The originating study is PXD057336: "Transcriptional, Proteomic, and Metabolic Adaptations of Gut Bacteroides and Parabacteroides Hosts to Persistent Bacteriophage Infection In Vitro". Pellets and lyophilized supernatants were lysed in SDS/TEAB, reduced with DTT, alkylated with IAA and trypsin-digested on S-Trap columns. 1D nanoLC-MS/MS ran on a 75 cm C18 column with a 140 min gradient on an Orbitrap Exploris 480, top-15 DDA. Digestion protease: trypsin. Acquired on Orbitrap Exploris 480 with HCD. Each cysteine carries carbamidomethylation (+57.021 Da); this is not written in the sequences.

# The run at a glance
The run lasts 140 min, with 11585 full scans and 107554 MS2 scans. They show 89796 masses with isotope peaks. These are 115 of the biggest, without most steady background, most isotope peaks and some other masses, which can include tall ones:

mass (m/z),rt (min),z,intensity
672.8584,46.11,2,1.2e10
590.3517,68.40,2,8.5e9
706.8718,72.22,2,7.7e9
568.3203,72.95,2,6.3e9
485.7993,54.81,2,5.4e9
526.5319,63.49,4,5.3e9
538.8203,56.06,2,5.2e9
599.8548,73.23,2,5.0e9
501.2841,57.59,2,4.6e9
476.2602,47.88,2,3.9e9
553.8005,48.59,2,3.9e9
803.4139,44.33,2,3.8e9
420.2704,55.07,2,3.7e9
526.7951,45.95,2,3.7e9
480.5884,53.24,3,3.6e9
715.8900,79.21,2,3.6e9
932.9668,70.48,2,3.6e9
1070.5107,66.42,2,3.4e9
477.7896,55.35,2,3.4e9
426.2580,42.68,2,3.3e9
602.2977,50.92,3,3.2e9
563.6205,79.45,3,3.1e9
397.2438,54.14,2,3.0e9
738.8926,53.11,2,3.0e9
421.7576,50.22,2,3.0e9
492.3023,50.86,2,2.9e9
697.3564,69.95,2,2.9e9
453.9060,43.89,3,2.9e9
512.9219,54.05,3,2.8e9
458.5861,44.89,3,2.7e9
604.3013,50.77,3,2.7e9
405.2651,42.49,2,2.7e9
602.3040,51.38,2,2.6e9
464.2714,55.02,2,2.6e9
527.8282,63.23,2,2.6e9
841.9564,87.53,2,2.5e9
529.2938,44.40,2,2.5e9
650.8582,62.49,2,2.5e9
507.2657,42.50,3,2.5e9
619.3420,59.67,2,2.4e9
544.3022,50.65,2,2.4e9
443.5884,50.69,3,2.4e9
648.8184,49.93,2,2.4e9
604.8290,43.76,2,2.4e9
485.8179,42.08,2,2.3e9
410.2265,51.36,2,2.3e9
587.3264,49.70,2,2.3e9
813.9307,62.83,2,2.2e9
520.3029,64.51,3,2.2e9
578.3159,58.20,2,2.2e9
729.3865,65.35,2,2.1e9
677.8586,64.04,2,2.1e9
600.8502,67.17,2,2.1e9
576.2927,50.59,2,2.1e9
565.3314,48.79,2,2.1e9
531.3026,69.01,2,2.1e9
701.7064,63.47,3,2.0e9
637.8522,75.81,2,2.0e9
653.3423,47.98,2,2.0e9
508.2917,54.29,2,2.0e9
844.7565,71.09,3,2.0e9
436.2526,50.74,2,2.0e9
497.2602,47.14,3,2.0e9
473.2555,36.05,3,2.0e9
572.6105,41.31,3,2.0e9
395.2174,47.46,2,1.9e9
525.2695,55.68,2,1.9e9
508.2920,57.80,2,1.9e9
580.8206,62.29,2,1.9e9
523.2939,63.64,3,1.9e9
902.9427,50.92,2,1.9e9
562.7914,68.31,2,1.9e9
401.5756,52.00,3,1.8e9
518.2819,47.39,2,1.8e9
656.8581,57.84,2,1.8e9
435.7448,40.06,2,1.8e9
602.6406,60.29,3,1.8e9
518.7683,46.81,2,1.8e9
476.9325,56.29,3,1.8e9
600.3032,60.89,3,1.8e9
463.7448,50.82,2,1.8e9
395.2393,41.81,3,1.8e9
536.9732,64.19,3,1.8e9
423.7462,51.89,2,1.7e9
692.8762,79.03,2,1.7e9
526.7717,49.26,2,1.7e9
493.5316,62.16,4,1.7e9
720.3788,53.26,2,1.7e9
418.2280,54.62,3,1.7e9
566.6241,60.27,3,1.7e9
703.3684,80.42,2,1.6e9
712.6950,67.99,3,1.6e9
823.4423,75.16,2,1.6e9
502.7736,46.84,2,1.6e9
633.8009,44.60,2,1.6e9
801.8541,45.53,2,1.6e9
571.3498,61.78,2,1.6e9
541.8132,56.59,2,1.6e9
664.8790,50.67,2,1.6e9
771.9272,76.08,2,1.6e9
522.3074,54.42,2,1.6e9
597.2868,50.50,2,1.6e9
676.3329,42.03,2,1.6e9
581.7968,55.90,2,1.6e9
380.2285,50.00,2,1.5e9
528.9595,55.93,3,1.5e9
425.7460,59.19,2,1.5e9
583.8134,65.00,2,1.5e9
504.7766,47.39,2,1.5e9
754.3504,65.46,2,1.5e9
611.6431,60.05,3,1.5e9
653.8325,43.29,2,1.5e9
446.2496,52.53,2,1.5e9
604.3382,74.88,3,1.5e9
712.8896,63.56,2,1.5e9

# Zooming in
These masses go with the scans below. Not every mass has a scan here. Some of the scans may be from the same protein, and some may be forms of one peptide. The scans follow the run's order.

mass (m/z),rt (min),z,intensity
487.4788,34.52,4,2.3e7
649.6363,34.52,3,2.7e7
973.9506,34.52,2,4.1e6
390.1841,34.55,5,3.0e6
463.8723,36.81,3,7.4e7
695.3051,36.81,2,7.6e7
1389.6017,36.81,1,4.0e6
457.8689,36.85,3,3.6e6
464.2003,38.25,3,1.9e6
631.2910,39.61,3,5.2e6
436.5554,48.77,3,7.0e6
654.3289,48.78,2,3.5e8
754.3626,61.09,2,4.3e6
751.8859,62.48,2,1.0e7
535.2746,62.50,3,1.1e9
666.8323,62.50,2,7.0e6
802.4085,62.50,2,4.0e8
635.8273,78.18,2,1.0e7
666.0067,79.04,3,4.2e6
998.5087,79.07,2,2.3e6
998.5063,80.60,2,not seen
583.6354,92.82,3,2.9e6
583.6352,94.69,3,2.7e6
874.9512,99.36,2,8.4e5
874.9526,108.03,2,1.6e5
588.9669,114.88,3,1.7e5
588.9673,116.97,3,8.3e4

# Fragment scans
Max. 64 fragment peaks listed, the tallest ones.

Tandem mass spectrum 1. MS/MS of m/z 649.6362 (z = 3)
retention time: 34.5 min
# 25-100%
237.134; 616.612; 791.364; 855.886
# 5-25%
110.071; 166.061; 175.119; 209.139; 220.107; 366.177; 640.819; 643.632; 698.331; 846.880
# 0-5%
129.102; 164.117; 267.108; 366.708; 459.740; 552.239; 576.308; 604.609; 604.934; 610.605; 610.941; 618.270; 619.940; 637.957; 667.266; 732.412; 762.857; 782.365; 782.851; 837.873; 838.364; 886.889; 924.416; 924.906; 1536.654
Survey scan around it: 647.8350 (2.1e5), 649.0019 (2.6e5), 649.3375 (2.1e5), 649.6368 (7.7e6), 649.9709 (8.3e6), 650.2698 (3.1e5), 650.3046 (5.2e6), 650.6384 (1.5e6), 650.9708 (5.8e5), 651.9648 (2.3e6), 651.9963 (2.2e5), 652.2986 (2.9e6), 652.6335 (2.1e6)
Annotation:
ion	m/z
H immonium	110.07
y1	175.12
a2	209.14
b2	237.13
int(HE)	267.11
b3	366.18
y6 2+	366.71
y8 2+	459.74
b5	552.24
y5	576.31
y16 3+	616.61
y11 2+	640.82
parent-H2O 3+	643.63
b6	667.27
y12 2+	698.33
y6	732.41
y13 2+	762.86
y14-H2O 2+	782.37
y14-NH3 2+	782.85
y14 2+	791.36
y15-H2O 2+	846.88
y15 2+	855.89
b16 2+	886.89
y16 2+	924.42
Ranking:
1. VHEGEDFTNADRGSKER: very strong
From: Elongation factor G (DWX27_15790, A0A3E4KYX4, Bacteroides intestinalis)

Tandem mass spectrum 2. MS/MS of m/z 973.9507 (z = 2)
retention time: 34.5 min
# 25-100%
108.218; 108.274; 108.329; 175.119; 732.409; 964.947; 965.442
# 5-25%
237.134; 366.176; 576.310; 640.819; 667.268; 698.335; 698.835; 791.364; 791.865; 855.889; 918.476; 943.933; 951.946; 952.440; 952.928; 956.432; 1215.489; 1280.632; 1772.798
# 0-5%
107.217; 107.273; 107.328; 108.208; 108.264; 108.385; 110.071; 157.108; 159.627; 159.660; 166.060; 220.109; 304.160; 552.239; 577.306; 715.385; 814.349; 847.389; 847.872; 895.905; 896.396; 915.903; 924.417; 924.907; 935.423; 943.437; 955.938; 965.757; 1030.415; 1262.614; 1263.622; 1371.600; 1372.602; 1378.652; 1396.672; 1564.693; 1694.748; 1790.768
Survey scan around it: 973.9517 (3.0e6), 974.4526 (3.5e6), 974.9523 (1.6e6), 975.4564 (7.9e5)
The same neutral mass as scan 1, in a different charge state and at about the same time. Shared peaks include scan 1's y1, y5, y6, y11 2+, y12 2+, y14 2+, y15 2+ and y16 2+.
Annotation:
ion	m/z
H immonium	110.07
y1-H2O	157.11
y1	175.12
b2	237.13
y2	304.16
b3	366.18
b5	552.24
y5	576.31
y11 2+	640.82
b6	667.27
y12 2+	698.34
y12 2+ 13C	698.84
y6-NH3	715.39
y6	732.41
y14 2+	791.36
y14 2+ 13C	791.87
y15 2+	855.89
y16-NH3 2+	915.90
y8	918.48
y16 2+	924.42
parent-H2O 2+	964.95
parent-NH3 2+	965.44
b11	1215.49
y11-H2O	1262.61
y11	1280.63
b12	1371.60
b12 13C	1372.60
y14-NH3	1564.69
b16	1772.80
Ranking:
1. VHEGEDFTNADRGSKER: very strong
From: Elongation factor G (DWX27_15790, A0A3E4KYX4, Bacteroides intestinalis)

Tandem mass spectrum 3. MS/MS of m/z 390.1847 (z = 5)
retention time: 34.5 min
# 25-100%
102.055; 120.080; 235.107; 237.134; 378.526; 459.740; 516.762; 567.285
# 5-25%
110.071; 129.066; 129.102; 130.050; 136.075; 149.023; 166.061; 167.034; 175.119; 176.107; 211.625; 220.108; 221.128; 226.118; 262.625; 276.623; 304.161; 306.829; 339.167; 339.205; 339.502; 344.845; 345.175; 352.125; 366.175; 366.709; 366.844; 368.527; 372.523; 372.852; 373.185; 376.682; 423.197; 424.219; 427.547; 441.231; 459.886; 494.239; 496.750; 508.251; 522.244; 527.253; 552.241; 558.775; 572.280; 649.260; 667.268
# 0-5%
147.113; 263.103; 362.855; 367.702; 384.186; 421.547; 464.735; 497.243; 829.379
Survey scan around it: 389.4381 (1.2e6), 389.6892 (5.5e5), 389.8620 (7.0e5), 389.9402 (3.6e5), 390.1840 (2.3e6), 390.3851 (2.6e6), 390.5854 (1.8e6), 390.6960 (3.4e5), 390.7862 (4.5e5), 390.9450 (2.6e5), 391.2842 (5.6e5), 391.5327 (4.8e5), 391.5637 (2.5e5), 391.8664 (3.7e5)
The same neutral mass as scan 2, at another charge and at about the same time. Recurring here: scan 2's b2, b3, b5, b6, y1 and y2.
Annotation:
ion	m/z
E immonium	102.06
H immonium	110.07
F immonium	120.08
y1	175.12
int(DF-CO)	235.11
b2	237.13
int(DF)	263.10
b5 2+	276.62
y2	304.16
y8 3+	306.83
y9 3+	344.85
int(SKE)	345.18
b3	366.18
y6 2+	366.71
y10 3+	378.53
b4	423.20
y7 2+	424.22
y11 3+	427.55
y8 2+	459.74
y9-NH3 2+	508.25
y9 2+	516.76
b5	552.24
y10-NH3 2+	558.78
y10 2+	567.29
b6-H2O	649.26
b6	667.27
Ranking:
1. VHEGEDFTNADRGSKER: very strong
From: Elongation factor G (DWX27_15790, A0A3E4KYX4, Bacteroides intestinalis)

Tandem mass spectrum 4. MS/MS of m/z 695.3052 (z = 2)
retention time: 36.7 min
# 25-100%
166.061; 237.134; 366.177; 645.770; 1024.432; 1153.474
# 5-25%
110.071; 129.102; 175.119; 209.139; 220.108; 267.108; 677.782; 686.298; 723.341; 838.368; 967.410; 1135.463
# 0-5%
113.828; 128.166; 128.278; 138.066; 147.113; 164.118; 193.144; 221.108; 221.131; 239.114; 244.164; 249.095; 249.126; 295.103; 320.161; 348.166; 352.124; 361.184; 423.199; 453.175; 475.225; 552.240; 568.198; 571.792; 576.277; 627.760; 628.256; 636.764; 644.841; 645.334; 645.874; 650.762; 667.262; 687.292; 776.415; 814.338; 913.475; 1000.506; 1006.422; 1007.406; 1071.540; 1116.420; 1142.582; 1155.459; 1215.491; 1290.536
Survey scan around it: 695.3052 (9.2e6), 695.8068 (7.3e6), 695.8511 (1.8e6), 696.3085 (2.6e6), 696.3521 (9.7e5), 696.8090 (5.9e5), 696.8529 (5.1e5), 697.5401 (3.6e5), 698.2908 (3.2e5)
Against scan 1, this peptide measures about 557.29 Da lighter. Recurring here: that scan's b2, b3, b5, b6 and y1. Moved by the same mass, divided by the ion's charge: scan 1's y16 2+ to 645.77 (y11 2+ here).
Annotation:
ion	m/z
H immonium	110.07
y1	175.12
a2	209.14
b2	237.13
int(HE-CO)	239.11
int(HE)	267.11
b3-H2O	348.17
y3	361.18
b3	366.18
b4	423.20
int(HEGE)	453.18
y4	475.23
b5	552.24
y5	576.28
y11-H2O 2+	636.76
y11 2+	645.77
b6	667.26
parent-H2O 2+	686.30
y6	723.34
b7	814.34
y7	838.37
y8	967.41
y9-H2O	1006.42
y9-NH3	1007.41
y9	1024.43
y10-H2O	1135.46
y10	1153.47
b11	1215.49
y11	1290.54
Ranking:
1. VHEGEDFTNADR: very strong
From: Elongation factor G (DWX27_15790, A0A3E4KYX4, Bacteroides intestinalis)
Probably mixed in: TFAASHTVAETQK/2 at m/z 695.85, with y1 147.11, b3 320.16, y7 776.42, y8 913.48, y9 1000.51, y10 1071.54, y11 1142.58

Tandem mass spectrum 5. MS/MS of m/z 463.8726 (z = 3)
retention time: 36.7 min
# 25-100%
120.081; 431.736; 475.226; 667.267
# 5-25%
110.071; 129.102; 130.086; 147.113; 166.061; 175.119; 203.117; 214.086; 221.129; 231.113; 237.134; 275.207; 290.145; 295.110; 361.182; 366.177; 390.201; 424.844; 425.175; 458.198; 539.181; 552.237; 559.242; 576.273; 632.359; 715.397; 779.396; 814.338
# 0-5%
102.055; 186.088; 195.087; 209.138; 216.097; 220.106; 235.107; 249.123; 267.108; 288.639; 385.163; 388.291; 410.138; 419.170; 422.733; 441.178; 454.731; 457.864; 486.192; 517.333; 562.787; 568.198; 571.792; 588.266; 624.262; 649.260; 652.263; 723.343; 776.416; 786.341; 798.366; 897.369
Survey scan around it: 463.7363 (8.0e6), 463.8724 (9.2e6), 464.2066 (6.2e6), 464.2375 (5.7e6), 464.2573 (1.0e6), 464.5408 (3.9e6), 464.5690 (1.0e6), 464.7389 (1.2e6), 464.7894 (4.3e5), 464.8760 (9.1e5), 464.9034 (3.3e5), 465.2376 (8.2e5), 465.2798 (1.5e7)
Same neutral mass as scan 4, at another charge and at about the same time. Recurring here: scan 4's b5, b6, b7, y1, y3, y4, y5 and y6.
Annotation:
ion	m/z
E immonium	102.06
H immonium	110.07
F immonium	120.08
y1	175.12
int(NA)	186.09
a2	209.14
int(TN)	216.10
int(FT-CO)	221.13
int(FT-H2O)	231.11
b2	237.13
int(FT)	249.12
int(HE)	267.11
y5 2+	288.64
y2	290.15
y3	361.18
b3	366.18
y10 3+	385.16
parent-H2O 3+	457.86
b8 2+	458.20
y4	475.23
b5	552.24
y5-NH3	559.24
y5	576.27
b6-H2O	649.26
b6	667.27
y6	723.34
a7	786.34
b7	814.34
b8-H2O	897.37
Ranking:
1. VHEGEDFTNADR: very strong
From: Elongation factor G (DWX27_15790, A0A3E4KYX4, Bacteroides intestinalis)
Probably mixed in: FM(ox)DEIKK/2 at m/z 463.74, with y1 147.11, y2 275.21, b2 295.11, y3 388.29, b3 410.14, y4 517.33, b4 539.18, y5 632.36, b5 652.26, y6 779.40

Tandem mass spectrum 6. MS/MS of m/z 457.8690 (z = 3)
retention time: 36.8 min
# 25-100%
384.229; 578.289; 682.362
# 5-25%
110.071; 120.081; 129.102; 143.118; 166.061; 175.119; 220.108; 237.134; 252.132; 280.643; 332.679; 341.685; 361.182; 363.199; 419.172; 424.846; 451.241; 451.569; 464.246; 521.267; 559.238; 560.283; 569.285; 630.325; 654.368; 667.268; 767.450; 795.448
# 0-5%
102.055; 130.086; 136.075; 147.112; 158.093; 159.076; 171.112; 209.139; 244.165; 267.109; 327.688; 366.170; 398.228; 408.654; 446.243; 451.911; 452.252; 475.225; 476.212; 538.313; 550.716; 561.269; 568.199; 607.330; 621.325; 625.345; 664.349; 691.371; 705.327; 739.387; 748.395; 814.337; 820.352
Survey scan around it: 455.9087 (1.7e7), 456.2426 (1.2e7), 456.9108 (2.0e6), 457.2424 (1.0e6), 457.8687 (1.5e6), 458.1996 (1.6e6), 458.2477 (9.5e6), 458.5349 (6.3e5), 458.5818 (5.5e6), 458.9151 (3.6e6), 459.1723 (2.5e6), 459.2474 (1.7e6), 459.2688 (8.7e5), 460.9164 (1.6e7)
Against scan 4, this peptide measures about 18.01 Da lighter. The peaks in common include that scan's b2, b6, b7, y1, y3 and y4. Moved by the same mass: scan 4's y6 to 705.33, y7 to 820.35.
Annotation:
ion	m/z
E immonium	102.06
H immonium	110.07
F immonium	120.08
y1-NH3	158.09
y1	175.12
a2	209.14
b2	237.13
y3	361.18
y11 3+	424.85
y4	475.23
b6	667.27
y6	705.33
b7	814.34
y7	820.35
Ranking:
1. VHEGEDFT(-h2o)NADR: moderate
From: Elongation factor G (DWX27_15790, A0A3E4KYX4, Bacteroides intestinalis), if the peptide is right

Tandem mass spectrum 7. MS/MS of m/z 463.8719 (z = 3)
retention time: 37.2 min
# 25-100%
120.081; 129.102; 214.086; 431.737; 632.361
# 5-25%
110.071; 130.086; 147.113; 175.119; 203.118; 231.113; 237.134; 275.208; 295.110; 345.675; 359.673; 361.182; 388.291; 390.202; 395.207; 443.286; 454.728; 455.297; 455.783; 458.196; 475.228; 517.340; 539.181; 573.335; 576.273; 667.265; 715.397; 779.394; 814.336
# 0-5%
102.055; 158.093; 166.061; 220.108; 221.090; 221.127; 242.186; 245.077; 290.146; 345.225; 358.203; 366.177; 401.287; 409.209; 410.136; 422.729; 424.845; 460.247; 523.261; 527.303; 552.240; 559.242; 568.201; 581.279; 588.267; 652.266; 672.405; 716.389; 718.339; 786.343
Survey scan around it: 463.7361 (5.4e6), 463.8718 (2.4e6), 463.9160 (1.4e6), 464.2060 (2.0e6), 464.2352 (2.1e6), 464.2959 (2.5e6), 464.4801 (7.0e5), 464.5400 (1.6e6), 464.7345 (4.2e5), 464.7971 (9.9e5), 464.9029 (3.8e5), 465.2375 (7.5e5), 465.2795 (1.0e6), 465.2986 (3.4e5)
Same neutral mass as scan 4, in a different charge state and at about the same time. Shared peaks include that scan's b3, b5, b6, b7, y1, y3, y4 and y5.
Annotation:
ion	m/z
E immonium	102.06
H immonium	110.07
F immonium	120.08
y1-NH3	158.09
y1	175.12
b2	237.13
y2	290.15
y3	361.18
b3	366.18
b8 2+	458.20
y4	475.23
b5	552.24
y5-NH3	559.24
y5	576.27
b6	667.27
a7	786.34
b7	814.34
Ranking:
1. VHEGEDFTNADR: very strong
From: Elongation factor G (DWX27_15790, A0A3E4KYX4, Bacteroides intestinalis)
Probably mixed in: FM(ox)DEIKK/2 at m/z 463.74, with y1 147.11, y2 275.21, b2 295.11, y3 388.29, b3 410.14, b4 539.18, y5 632.36, b5 652.27, y6 779.39

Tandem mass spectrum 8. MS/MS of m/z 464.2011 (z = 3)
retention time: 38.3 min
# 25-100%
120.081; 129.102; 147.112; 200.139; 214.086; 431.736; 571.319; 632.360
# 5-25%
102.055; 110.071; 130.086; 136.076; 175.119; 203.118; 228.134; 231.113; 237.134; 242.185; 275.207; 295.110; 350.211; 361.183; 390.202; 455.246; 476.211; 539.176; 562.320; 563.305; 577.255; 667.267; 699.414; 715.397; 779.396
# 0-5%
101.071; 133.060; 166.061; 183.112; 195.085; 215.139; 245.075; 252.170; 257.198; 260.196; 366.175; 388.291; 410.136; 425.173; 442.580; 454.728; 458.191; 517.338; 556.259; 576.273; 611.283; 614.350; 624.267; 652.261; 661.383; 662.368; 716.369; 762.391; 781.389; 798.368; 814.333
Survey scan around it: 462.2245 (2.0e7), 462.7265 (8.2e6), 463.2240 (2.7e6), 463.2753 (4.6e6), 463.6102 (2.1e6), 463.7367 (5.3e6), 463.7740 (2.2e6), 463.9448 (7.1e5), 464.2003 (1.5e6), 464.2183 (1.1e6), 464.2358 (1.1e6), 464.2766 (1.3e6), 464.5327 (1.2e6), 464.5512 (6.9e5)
Compared with scan 5, this peptide measures about 0.99 Da heavier. Recurring here: scan 5's b2, b3, b6, b7, b8 2+, y1 and y3. Moved by the same mass: scan 5's y4 to 476.21, y5 to 577.26.
Annotation:
ion	m/z
E immonium	102.06
H immonium	110.07
F immonium	120.08
y1	175.12
b2	237.13
y3	361.18
b3	366.18
b8 2+	458.19
y4	476.21
y5	577.26
b6	667.27
b7	814.33
Ranking:
1. VHEGEDFTN(deam)ADR: moderate
From: Elongation factor G (DWX27_15790, A0A3E4KYX4, Bacteroides intestinalis), if the peptide is right

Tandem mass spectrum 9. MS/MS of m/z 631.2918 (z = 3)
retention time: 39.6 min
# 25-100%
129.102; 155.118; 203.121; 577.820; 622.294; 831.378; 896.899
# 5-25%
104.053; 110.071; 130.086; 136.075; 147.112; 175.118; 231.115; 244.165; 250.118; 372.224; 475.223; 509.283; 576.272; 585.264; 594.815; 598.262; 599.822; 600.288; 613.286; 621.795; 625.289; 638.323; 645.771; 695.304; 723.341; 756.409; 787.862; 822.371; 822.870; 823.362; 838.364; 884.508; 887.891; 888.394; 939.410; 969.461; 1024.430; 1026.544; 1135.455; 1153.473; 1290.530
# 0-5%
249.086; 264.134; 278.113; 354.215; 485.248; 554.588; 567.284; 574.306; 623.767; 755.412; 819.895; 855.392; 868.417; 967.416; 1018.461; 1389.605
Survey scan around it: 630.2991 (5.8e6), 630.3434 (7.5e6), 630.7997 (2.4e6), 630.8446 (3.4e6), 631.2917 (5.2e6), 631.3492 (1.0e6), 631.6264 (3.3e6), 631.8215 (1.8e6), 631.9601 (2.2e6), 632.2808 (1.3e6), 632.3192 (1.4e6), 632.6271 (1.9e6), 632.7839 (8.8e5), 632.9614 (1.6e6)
Relative to scan 5, this peptide measures about 502.26 Da heavier. The peaks in common include that scan's y1, y4, y5 and y6.
Annotation:
ion	m/z
M immonium	104.05
H immonium	110.07
y1	175.12
a2	203.12
b2	231.12
int(SGKV)	372.22
y4	475.22
b5-H2O	485.25
y15 3+	554.59
y5	576.27
b11 2+	585.26
parent-H2O 3+	625.29
y11 2+	645.77
y12 2+	695.30
y6	723.34
y14 2+	787.86
y15-H2O 2+	822.37
y15-NH3 2+	822.87
y15 2+	831.38
y7	838.36
y16-H2O 2+	887.89
y16-H2O 2+ 13C	888.39
y16 2+	896.90
y8	967.42
y9	1024.43
y10-H2O	1135.46
y10	1153.47
y11	1290.53
y12	1389.61
Ranking:
1. VMSGKVHEGEDFTNADR: very strong
From: Elongation factor G (DWX27_15790, A0A3E4KYX4, Bacteroides intestinalis)

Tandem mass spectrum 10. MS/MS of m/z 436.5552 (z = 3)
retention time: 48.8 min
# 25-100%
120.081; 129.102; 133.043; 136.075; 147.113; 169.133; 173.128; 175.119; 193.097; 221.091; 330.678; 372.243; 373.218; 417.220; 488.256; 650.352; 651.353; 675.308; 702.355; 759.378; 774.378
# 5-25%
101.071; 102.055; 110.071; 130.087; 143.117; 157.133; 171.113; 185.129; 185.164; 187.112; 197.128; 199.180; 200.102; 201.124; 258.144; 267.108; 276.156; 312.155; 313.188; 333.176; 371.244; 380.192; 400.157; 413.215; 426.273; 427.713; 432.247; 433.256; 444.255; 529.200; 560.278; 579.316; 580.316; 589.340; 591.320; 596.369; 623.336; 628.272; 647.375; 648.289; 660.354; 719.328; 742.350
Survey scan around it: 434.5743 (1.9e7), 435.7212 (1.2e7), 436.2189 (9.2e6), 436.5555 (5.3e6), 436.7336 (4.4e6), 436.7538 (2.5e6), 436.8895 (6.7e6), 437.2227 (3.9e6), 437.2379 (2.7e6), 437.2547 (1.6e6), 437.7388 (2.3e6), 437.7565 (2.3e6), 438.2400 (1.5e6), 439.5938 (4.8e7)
Annotation:
ion	m/z
Q immonium	101.07
C(cam) immonium	133.04
Y immonium	136.08
a2	157.13
y1	175.12
b2	185.13
b3	313.19
y4	417.22
b4	426.27
y5	488.26
b5	589.34
y6	648.29
y7	719.33
Ranking:
1. IAQIYACAGANR: very strong
From: Elongation factor G (DWX27_15790, A0A3E4KYX4, Bacteroides intestinalis)
Probably mixed in: GYAFVGEK/2 at m/z 435.72, with y1 147.11, b2 221.09, y2 276.16, y3 333.18, y4 432.25, y5 579.32, y6 650.35

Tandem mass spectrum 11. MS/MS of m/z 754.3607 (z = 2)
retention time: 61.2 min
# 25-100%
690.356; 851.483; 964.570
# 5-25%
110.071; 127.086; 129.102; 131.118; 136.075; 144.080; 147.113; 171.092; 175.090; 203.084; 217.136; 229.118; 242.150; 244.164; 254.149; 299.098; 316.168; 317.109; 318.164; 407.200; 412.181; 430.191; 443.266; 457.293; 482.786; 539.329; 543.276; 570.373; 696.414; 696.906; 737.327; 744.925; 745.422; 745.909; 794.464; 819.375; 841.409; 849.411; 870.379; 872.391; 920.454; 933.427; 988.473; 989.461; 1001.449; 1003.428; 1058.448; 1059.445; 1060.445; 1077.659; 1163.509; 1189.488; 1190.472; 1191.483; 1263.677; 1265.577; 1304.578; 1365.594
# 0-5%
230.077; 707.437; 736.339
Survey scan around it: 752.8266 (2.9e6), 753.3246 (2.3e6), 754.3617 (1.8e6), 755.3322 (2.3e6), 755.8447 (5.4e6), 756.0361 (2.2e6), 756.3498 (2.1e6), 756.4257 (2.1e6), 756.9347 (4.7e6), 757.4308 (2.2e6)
Annotation:
ion	m/z
y1-H2O	129.10
y1	147.11
b2	229.12
y8	849.41
y9	920.45
b10	1001.45
Ranking:
1. VEEMVAGDIGCTVK: strong
From: Elongation factor G (DWX27_15790, A0A3E4KYX4, Bacteroides intestinalis)
Probably mixed in: AMIMGMSSEAGYEK/2 at m/z 752.83, with b2 203.08, b3 316.17, y8 870.38, y10 1058.45, y11 1189.49

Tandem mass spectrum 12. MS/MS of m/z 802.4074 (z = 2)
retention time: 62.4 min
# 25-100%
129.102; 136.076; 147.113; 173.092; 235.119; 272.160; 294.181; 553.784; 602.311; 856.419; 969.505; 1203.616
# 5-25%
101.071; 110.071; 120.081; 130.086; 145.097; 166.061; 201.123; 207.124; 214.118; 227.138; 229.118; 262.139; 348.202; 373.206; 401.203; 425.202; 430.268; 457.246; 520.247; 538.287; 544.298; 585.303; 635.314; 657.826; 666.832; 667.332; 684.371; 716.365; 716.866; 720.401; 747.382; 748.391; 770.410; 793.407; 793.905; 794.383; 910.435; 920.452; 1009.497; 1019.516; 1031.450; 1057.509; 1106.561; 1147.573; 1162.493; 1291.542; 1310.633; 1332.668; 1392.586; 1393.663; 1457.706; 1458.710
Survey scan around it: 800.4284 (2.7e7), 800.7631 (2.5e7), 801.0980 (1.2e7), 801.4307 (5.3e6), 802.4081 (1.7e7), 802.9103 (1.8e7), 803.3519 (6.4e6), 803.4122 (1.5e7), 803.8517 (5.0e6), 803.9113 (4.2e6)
Annotation:
ion	m/z
Q immonium	101.07
H immonium	110.07
F immonium	120.08
y1-H2O	129.10
y1-NH3	130.09
Y immonium	136.08
a2	145.10
y1	147.11
b2	173.09
int(VE-CO)	201.12
int(PH-CO)	207.12
int(VE)	229.12
int(PH)	235.12
b3	272.16
y2	294.18
int(PHI)	348.20
a4	373.21
b4	401.20
y3	457.25
int(PHIGD)	520.25
y9 2+	553.78
y4	585.30
y10 2+	602.31
b6	635.31
y11-H2O 2+	657.83
y11 2+	666.83
y11 2+ 13C	667.33
y5	684.37
y12 2+	716.37
y12 2+ 13C	716.87
a7	720.40
b7	748.39
parent-H2O 2+	793.41
parent-H2O 2+ 13C	793.91
y7	856.42
b9	920.45
y8	969.51
b10	1019.52
y9	1106.56
b11	1147.57
y10	1203.62
b12	1310.63
y11	1332.67
b13	1457.71
b13 13C	1458.71
Ranking:
1. TAVEPHIGDVQYFK: very strong
From: Elongation factor G (DWX27_15790, A0A3E4KYX4, Bacteroides intestinalis)
Probably mixed in: VNTEMM(ox)NTMIYDK/2 at m/z 803.35, with b2 214.12, y2 262.14, y3 425.20, y4 538.29, y8 1031.45, y9 1162.49, y10 1291.54, y11 1392.59

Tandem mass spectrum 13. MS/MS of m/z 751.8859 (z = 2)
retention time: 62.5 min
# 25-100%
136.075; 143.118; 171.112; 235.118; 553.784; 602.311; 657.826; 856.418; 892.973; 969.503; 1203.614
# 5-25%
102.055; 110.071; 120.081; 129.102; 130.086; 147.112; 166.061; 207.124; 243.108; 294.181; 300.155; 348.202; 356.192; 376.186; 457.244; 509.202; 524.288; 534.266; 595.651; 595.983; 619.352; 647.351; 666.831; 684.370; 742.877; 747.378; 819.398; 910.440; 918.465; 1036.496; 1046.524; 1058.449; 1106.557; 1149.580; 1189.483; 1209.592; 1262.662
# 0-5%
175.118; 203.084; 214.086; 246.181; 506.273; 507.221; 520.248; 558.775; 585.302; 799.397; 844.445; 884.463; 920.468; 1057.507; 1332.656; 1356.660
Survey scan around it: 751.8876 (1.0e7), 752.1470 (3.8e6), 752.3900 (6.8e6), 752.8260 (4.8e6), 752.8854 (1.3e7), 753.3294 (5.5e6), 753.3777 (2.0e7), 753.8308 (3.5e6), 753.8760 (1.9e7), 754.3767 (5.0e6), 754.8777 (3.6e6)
Compared with scan 12, this peptide measures about 101.04 Da lighter. Shared peaks include scan 12's y7, y8, y9, y9 2+, y10, y10 2+, y11 and y11 2+. Shifted by that mass: scan 12's b3 to 171.11 (b2 here), b4 to 300.16 (b3 here), b6 to 534.27 (b5 here), b7 to 647.35 (b6 here), b9 to 819.40 (b8 here).
Annotation:
ion	m/z
E immonium	102.06
H immonium	110.07
F immonium	120.08
y1-H2O	129.10
y1-NH3	130.09
Y immonium	136.08
a2	143.12
y1	147.11
b2	171.11
int(PH-CO)	207.12
int(PH)	235.12
y2	294.18
b3	300.16
int(PHI)	348.20
y3	457.24
a5	506.27
int(PHIGD)	520.25
b5	534.27
y9 2+	553.78
y4	585.30
y10 2+	602.31
a6	619.35
b6	647.35
y11-H2O 2+	657.83
y11 2+	666.83
y5	684.37
parent-H2O 2+	742.88
y6	799.40
b8	819.40
y7	856.42
b9	918.47
y8	969.50
b10	1046.52
y9	1106.56
y10	1203.61
b11	1209.59
y11	1332.66
b12	1356.66
Ranking:
1. AVEPHIGDVQYFK: very strong
From: Elongation factor G (DWX27_15790, A0A3E4KYX4, Bacteroides intestinalis)

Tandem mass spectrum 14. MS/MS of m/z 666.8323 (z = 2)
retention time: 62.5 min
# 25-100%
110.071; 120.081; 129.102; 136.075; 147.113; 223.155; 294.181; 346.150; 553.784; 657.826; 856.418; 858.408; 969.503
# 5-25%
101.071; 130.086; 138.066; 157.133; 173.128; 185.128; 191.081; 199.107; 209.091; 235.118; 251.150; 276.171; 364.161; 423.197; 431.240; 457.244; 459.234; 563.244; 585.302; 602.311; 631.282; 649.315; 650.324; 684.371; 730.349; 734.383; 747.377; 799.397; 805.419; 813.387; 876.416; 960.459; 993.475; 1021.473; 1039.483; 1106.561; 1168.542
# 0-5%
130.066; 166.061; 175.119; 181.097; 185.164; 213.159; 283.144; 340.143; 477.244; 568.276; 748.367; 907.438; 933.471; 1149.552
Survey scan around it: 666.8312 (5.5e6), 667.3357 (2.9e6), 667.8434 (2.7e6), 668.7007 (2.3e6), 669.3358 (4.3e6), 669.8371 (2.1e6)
Compared with scan 13, this peptide measures about 170.11 Da lighter. The peaks in common include scan 13's y4, y5, y6, y7, y8, y9, y9 2+ and y10 2+. Moved by the same mass: that scan's b5 to 364.16 (b3 here), b6 to 477.24 (b4 here), b9 to 748.37 (b7 here), b10 to 876.42 (b8 here), b11 to 1039.48 (b9 here).
Annotation:
ion	m/z
Q immonium	101.07
H immonium	110.07
F immonium	120.08
y1-H2O	129.10
y1-NH3	130.09
Y immonium	136.08
y1	147.11
a2	199.11
b2-H2O	209.09
int(HI-CO)	223.16
int(PH)	235.12
int(HI)	251.15
y2-H2O	276.17
y2	294.18
b3-H2O	346.15
b3	364.16
int(HIGD)	423.20
y3	457.24
b4-H2O	459.23
b4	477.24
y9 2+	553.78
y4-NH3	568.28
y4	585.30
y10 2+	602.31
b6-H2O	631.28
parent-H2O 2+	657.83
y5	684.37
b7-H2O	730.35
b7	748.37
y6	799.40
y7	856.42
b8-H2O	858.41
b8	876.42
y8	969.50
b9-H2O	1021.47
b9	1039.48
y9	1106.56
b10-H2O	1168.54
Ranking:
1. EPHIGDVQYFK: very strong
From: Elongation factor G (DWX27_15790, A0A3E4KYX4, Bacteroides intestinalis)

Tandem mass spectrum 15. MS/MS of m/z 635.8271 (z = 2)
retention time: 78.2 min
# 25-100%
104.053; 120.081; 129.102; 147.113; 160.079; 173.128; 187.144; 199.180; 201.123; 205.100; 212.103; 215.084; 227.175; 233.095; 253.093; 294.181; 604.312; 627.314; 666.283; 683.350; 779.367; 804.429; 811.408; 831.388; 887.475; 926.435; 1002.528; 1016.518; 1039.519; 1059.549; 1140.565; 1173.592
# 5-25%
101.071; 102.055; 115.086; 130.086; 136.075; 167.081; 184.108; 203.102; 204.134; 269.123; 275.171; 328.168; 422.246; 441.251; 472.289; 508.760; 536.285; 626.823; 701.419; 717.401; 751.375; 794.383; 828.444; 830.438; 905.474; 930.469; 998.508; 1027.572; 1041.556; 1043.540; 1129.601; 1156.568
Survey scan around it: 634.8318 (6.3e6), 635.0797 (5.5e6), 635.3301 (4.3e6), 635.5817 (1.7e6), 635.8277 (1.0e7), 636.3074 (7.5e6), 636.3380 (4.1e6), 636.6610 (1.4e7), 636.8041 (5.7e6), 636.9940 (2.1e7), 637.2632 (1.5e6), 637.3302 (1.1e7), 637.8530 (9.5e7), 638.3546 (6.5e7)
Annotation:
ion	m/z
F immonium	120.08
y1-H2O	129.10
y1-NH3	130.09
Y immonium	136.08
y1	147.11
a2	184.11
b2	212.10
b3	269.12
y2	294.18
y3	441.25
y4	604.31
parent-H2O 2+	626.82
parent-NH3 2+	627.31
y5	717.40
y6	804.43
y7	905.47
y8	1002.53
y9	1059.55
y10-NH3	1156.57
y10	1173.59
Ranking:
1. PNGPTSLYFFK: very strong
From: Elongation factor G (DWX27_15790, A0A3E4KYX4, Bacteroides intestinalis)

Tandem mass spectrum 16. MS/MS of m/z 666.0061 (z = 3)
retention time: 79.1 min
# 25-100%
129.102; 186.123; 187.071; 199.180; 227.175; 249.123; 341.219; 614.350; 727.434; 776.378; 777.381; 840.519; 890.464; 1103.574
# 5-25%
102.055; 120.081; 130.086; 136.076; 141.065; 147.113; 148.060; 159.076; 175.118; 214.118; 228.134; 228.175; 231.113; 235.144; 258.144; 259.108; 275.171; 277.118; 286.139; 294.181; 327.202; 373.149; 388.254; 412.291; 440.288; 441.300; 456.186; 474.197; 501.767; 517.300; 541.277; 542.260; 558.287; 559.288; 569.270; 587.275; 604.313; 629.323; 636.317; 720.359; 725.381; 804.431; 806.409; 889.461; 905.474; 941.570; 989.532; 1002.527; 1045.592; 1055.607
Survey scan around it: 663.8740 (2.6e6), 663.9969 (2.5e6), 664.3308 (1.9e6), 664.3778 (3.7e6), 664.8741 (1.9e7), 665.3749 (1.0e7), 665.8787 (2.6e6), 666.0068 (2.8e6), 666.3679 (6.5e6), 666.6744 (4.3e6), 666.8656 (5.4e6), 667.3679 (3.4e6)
Relative to scan 15, this peptide measures about 725.36 Da heavier. Recurring here: scan 15's y1, y2, y4, y6, y7 and y8.
Annotation:
ion	m/z
E immonium	102.06
F immonium	120.08
y1-H2O	129.10
y1-NH3	130.09
Y immonium	136.08
y1	147.11
a2	159.08
b2	187.07
a3	258.14
b3	286.14
y2	294.18
y8 2+	501.77
y4	604.31
y11 2+	636.32
b7	725.38
y6	804.43
y14 2+	806.41
y7	905.47
y8	1002.53
Ranking:
1. GEVVKPDPN(deam)GPTSLYFFK: strong
From: Elongation factor G (DWX27_15790, A0A3E4KYX4, Bacteroides intestinalis)

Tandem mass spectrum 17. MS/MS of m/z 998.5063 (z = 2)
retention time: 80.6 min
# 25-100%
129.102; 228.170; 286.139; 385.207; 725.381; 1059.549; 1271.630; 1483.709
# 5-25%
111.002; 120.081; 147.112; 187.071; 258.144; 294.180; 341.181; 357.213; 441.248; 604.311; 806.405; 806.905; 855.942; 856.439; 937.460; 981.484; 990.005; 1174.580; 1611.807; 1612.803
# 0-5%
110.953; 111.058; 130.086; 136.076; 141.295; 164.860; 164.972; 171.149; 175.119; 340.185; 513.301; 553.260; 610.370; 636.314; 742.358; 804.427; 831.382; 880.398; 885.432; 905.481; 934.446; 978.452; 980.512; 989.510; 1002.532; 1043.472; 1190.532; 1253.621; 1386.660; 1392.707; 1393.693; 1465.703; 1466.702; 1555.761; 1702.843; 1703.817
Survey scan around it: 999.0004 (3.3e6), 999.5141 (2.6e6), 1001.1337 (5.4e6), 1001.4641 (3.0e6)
The same neutral mass as scan 16, in a different charge state, but 2 min later. The peaks in common include scan 16's y1, y2, y4, y6, y7, y8, y11 2+ and y14 2+.
Annotation:
ion	m/z
F immonium	120.08
y1-H2O	129.10
y1-NH3	130.09
Y immonium	136.08
y1	147.11
b2	187.07
int(VK)	228.17
a3	258.14
b3	286.14
y2	294.18
int(KPD)	341.18
a4	357.21
b4	385.21
y3	441.25
b5	513.30
y4	604.31
y11 2+	636.31
b7	725.38
y13 2+	742.36
y6	804.43
y14 2+	806.41
y14 2+ 13C	806.91
y15 2+	855.94
y15 2+ 13C	856.44
y7	905.48
b9	937.46
y8	1002.53
y9	1059.55
y10	1174.58
y11-H2O	1253.62
y11	1271.63
y12	1386.66
b14	1392.71
y13-H2O	1465.70
y13-H2O 13C	1466.70
y13	1483.71
b15	1555.76
y14	1611.81
y14 13C	1612.80
b16	1702.84
Ranking:
1. GEVVKPDPN(deam)GPTSLYFFK: very strong
From: Elongation factor G (DWX27_15790, A0A3E4KYX4, Bacteroides intestinalis)

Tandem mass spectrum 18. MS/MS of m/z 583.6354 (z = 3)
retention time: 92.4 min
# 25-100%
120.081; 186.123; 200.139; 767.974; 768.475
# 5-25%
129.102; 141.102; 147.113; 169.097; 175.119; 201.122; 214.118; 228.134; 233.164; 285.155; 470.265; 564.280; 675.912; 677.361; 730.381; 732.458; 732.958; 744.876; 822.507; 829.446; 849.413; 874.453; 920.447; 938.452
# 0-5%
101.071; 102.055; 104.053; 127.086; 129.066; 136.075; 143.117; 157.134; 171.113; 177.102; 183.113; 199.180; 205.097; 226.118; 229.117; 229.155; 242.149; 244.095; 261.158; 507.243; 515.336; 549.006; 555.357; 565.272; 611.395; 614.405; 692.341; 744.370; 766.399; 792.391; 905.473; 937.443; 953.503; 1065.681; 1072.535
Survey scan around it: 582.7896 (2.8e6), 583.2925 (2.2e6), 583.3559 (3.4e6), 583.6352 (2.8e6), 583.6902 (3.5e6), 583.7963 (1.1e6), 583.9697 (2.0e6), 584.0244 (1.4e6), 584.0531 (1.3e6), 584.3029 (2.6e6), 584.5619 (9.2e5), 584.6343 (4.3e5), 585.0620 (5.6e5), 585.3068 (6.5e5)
Compared with scan 11, the neutral mass is about 241.18 Da heavier. Recurring here: scan 11's y1, y8 and y9.
Annotation:
ion	m/z
E immonium	102.06
M immonium	104.05
y1-H2O	129.10
y1	147.11
y2-NH3	229.16
y5	564.28
y6	677.36
b6	730.38
y7	792.39
b7	829.45
y8	849.41
y9	920.45
b10	1072.54
Ranking:
1. IKVEEMVAGDIGCTVK: strong
From: Elongation factor G (DWX27_15790, A0A3E4KYX4, Bacteroides intestinalis)

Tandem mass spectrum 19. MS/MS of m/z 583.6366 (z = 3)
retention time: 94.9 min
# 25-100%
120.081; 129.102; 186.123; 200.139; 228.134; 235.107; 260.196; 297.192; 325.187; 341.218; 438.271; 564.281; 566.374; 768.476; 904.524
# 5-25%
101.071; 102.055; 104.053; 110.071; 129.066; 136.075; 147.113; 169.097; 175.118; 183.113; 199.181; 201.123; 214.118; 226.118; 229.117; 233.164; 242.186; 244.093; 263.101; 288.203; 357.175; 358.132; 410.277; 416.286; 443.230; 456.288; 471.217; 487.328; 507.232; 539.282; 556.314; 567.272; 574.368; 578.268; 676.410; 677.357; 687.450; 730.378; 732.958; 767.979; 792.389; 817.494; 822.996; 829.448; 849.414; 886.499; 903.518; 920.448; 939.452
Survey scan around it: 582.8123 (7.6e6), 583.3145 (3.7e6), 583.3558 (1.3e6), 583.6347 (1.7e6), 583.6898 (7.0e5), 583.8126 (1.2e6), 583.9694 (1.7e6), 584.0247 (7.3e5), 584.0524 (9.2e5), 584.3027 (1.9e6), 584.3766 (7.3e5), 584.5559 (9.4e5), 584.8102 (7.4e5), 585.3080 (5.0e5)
Same precursor as scan 18, but 3 min later. Shared peaks include scan 18's b6, b7, y1, y5, y6, y7, y8 and y9.
Annotation:
ion	m/z
E immonium	102.06
M immonium	104.05
y1-H2O	129.10
y1	147.11
b2	242.19
b6-NH3 2+	357.18
y5	564.28
y11-NH3 2+	567.27
y6	677.36
b6	730.38
y7	792.39
b7	829.45
y8	849.41
y9	920.45
Ranking:
1. IKVEEMVAGDIGCTVK: strong
From: Elongation factor G (DWX27_15790, A0A3E4KYX4, Bacteroides intestinalis)

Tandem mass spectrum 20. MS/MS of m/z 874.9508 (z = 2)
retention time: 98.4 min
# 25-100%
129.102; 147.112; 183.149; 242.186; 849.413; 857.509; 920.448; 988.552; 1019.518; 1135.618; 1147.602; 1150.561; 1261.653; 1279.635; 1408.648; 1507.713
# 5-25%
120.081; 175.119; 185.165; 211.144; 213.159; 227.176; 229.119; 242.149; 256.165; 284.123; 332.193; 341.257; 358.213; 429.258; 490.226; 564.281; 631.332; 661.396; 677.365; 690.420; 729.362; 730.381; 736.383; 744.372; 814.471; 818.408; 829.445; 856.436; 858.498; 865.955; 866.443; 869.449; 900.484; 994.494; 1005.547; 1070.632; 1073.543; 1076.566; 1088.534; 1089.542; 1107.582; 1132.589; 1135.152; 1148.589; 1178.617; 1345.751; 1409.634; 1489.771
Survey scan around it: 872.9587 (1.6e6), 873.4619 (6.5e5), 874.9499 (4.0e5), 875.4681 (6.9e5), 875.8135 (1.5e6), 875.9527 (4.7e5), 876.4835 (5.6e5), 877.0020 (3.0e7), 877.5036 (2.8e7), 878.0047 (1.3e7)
The same neutral mass as scan 19, at another charge, but 4 min later. Recurring here: scan 19's b2, b6, b7, y1, y5, y6, y8 and y9.
Annotation:
ion	m/z
y1-H2O	129.10
y1	147.11
b2	242.19
b3	341.26
y5	564.28
y6	677.37
b6	730.38
y15 2+	818.41
b7	829.45
y8	849.41
parent-NH3 2+	866.44
b8	900.48
y9	920.45
y10	1019.52
y11	1150.56
y13	1408.65
y14	1507.71
Ranking:
1. IKVEEMVAGDIGCTVK: very strong
From: Elongation factor G (DWX27_15790, A0A3E4KYX4, Bacteroides intestinalis)
Probably mixed in: AGLITTDHGQIATPIFMPVGTVGTVK/3 at m/z 875.48, with b3 242.15, y9 857.51, y10 988.55, b10 994.49, b11 1107.58, y11 1135.62, b12 1178.62, y13 1345.75

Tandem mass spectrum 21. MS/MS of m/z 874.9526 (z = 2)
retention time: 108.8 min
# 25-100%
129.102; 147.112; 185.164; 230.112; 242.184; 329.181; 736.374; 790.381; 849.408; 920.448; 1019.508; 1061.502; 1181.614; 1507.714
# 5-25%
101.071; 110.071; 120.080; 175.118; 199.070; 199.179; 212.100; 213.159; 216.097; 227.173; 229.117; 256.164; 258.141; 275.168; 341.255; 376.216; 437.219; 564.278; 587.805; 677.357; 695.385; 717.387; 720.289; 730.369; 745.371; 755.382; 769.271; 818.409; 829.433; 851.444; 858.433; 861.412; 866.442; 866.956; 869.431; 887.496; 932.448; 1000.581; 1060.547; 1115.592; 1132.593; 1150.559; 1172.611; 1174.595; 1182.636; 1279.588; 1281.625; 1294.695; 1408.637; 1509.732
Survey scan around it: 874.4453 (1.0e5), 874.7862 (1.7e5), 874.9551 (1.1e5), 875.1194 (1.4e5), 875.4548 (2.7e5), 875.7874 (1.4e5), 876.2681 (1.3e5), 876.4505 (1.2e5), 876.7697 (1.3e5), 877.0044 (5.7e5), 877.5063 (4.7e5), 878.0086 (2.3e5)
Same neutral mass as scan 19, at another charge, but 14 min later. Recurring here: that scan's b2, b6, b7, y1, y5, y6, y8 and y9.
Annotation:
ion	m/z
y1-H2O	129.10
y1	147.11
b2	242.18
b3	341.26
y5	564.28
y6	677.36
b6	730.37
y15 2+	818.41
b7	829.43
y8	849.41
parent-NH3 2+	866.44
y9	920.45
y10	1019.51
y11	1150.56
y12	1279.59
y13	1408.64
y14	1507.71
Ranking:
1. IKVEEMVAGDIGCTVK: very strong
From: Elongation factor G (DWX27_15790, A0A3E4KYX4, Bacteroides intestinalis)

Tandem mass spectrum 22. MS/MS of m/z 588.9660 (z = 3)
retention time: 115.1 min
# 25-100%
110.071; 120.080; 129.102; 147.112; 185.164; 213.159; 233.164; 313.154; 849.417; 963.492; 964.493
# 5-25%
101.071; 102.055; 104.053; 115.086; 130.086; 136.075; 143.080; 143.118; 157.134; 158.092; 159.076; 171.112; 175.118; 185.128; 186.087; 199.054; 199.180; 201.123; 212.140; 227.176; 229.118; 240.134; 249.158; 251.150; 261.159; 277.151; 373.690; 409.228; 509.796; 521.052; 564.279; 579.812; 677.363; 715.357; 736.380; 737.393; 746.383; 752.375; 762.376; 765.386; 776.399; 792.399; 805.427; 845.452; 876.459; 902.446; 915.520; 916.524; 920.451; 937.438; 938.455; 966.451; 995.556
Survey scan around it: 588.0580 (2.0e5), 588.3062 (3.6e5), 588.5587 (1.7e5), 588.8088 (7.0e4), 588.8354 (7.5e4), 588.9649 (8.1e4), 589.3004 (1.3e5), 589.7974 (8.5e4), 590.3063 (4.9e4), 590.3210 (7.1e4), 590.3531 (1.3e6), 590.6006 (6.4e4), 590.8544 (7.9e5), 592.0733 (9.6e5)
Relative to scan 21, this peptide measures about 15.99 Da heavier. Recurring here: scan 21's y1, y5, y6, y8 and y9.
Annotation:
ion	m/z
E immonium	102.06
M immonium	104.05
y1-H2O	129.10
y1-NH3	130.09
y1	147.11
b6 2+	373.69
y5	564.28
y6	677.36
b6	746.38
y7	792.40
b7	845.45
y8	849.42
y9-H2O	902.45
y9	920.45
Ranking:
1. IKVEEM(ox)VAGDIGCTVK: strong
From: Elongation factor G (DWX27_15790, A0A3E4KYX4, Bacteroides intestinalis)

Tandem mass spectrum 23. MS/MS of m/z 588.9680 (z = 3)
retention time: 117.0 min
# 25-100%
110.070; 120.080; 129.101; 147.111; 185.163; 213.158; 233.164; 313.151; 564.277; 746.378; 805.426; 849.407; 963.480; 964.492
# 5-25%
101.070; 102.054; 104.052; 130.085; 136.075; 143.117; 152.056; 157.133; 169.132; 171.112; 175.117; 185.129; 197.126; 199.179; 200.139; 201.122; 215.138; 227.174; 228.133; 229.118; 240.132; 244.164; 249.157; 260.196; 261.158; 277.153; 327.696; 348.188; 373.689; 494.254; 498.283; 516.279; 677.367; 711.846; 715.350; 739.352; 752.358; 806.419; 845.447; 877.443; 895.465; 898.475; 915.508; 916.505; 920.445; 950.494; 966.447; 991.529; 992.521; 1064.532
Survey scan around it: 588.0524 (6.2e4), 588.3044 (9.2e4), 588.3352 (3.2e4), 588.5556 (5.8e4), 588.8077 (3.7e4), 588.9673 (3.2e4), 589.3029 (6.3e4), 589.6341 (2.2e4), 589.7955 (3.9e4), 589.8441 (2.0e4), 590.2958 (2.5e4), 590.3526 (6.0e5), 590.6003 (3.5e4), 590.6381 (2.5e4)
The same precursor as scan 22, but 2 min later. Shared peaks include scan 22's b6, b6 2+, b7, y1, y5, y6, y8 and y9.
Annotation:
ion	m/z
E immonium	102.05
M immonium	104.05
y1-H2O	129.10
y1-NH3	130.09
y1	147.11
b6 2+	373.69
y5	564.28
y6	677.37
b6	746.38
b7	845.45
y8	849.41
b8-H2O	898.48
y9	920.45
Ranking:
1. IKVEEM(ox)VAGDIGCTVK: strong
From: Elongation factor G (DWX27_15790, A0A3E4KYX4, Bacteroides intestinalis)

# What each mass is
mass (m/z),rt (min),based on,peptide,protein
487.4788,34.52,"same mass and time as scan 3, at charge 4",VHEGEDFTNADRGSKER,Elongation factor G (A0A3E4KYX4)
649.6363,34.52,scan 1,VHEGEDFTNADRGSKER,Elongation factor G (A0A3E4KYX4)
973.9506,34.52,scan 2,VHEGEDFTNADRGSKER,Elongation factor G (A0A3E4KYX4)
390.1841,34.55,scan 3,VHEGEDFTNADRGSKER,Elongation factor G (A0A3E4KYX4)
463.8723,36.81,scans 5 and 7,VHEGEDFTNADR,Elongation factor G (A0A3E4KYX4)
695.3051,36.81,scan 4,VHEGEDFTNADR,Elongation factor G (A0A3E4KYX4)
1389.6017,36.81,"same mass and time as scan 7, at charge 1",VHEGEDFTNADR,Elongation factor G (A0A3E4KYX4)
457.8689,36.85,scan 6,VHEGEDFT(-h2o)NADR (uncertain),"Elongation factor G (A0A3E4KYX4), if the peptide is right"
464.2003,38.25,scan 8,VHEGEDFTN(deam)ADR (uncertain),"Elongation factor G (A0A3E4KYX4), if the peptide is right"
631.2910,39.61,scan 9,VMSGKVHEGEDFTNADR,Elongation factor G (A0A3E4KYX4)
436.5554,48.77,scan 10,IAQIYACAGANR,Elongation factor G (A0A3E4KYX4)
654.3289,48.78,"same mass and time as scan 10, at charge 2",IAQIYACAGANR,Elongation factor G (A0A3E4KYX4)
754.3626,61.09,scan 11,VEEMVAGDIGCTVK,Elongation factor G (A0A3E4KYX4)
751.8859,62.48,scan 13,AVEPHIGDVQYFK,Elongation factor G (A0A3E4KYX4)
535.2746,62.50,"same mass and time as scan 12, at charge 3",TAVEPHIGDVQYFK,Elongation factor G (A0A3E4KYX4)
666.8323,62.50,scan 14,EPHIGDVQYFK,Elongation factor G (A0A3E4KYX4)
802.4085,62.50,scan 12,TAVEPHIGDVQYFK,Elongation factor G (A0A3E4KYX4)
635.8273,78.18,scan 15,PNGPTSLYFFK,Elongation factor G (A0A3E4KYX4)
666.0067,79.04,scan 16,GEVVKPDPN(deam)GPTSLYFFK,Elongation factor G (A0A3E4KYX4)
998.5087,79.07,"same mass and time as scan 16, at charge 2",GEVVKPDPN(deam)GPTSLYFFK,Elongation factor G (A0A3E4KYX4)
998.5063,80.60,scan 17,GEVVKPDPN(deam)GPTSLYFFK,Elongation factor G (A0A3E4KYX4)
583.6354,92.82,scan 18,IKVEEMVAGDIGCTVK,Elongation factor G (A0A3E4KYX4)
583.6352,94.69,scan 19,IKVEEMVAGDIGCTVK,Elongation factor G (A0A3E4KYX4)
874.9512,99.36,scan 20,IKVEEMVAGDIGCTVK,Elongation factor G (A0A3E4KYX4)
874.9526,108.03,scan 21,IKVEEMVAGDIGCTVK,Elongation factor G (A0A3E4KYX4)
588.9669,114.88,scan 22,IKVEEM(ox)VAGDIGCTVK,Elongation factor G (A0A3E4KYX4)
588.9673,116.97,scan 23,IKVEEM(ox)VAGDIGCTVK,Elongation factor G (A0A3E4KYX4)

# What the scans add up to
- Scans 1, 2, 3, 4, 5, 7, 9, 10, 11, 12, 13, 14, 15, 16, 17, 18, 19, 20, 21, 22 and 23: 11 peptides of Elongation factor G (DWX27_15790, A0A3E4KYX4, Bacteroides intestinalis). These scans cover residues 290-371 of its 718 residues. Scans 6 and 8 may belong here too.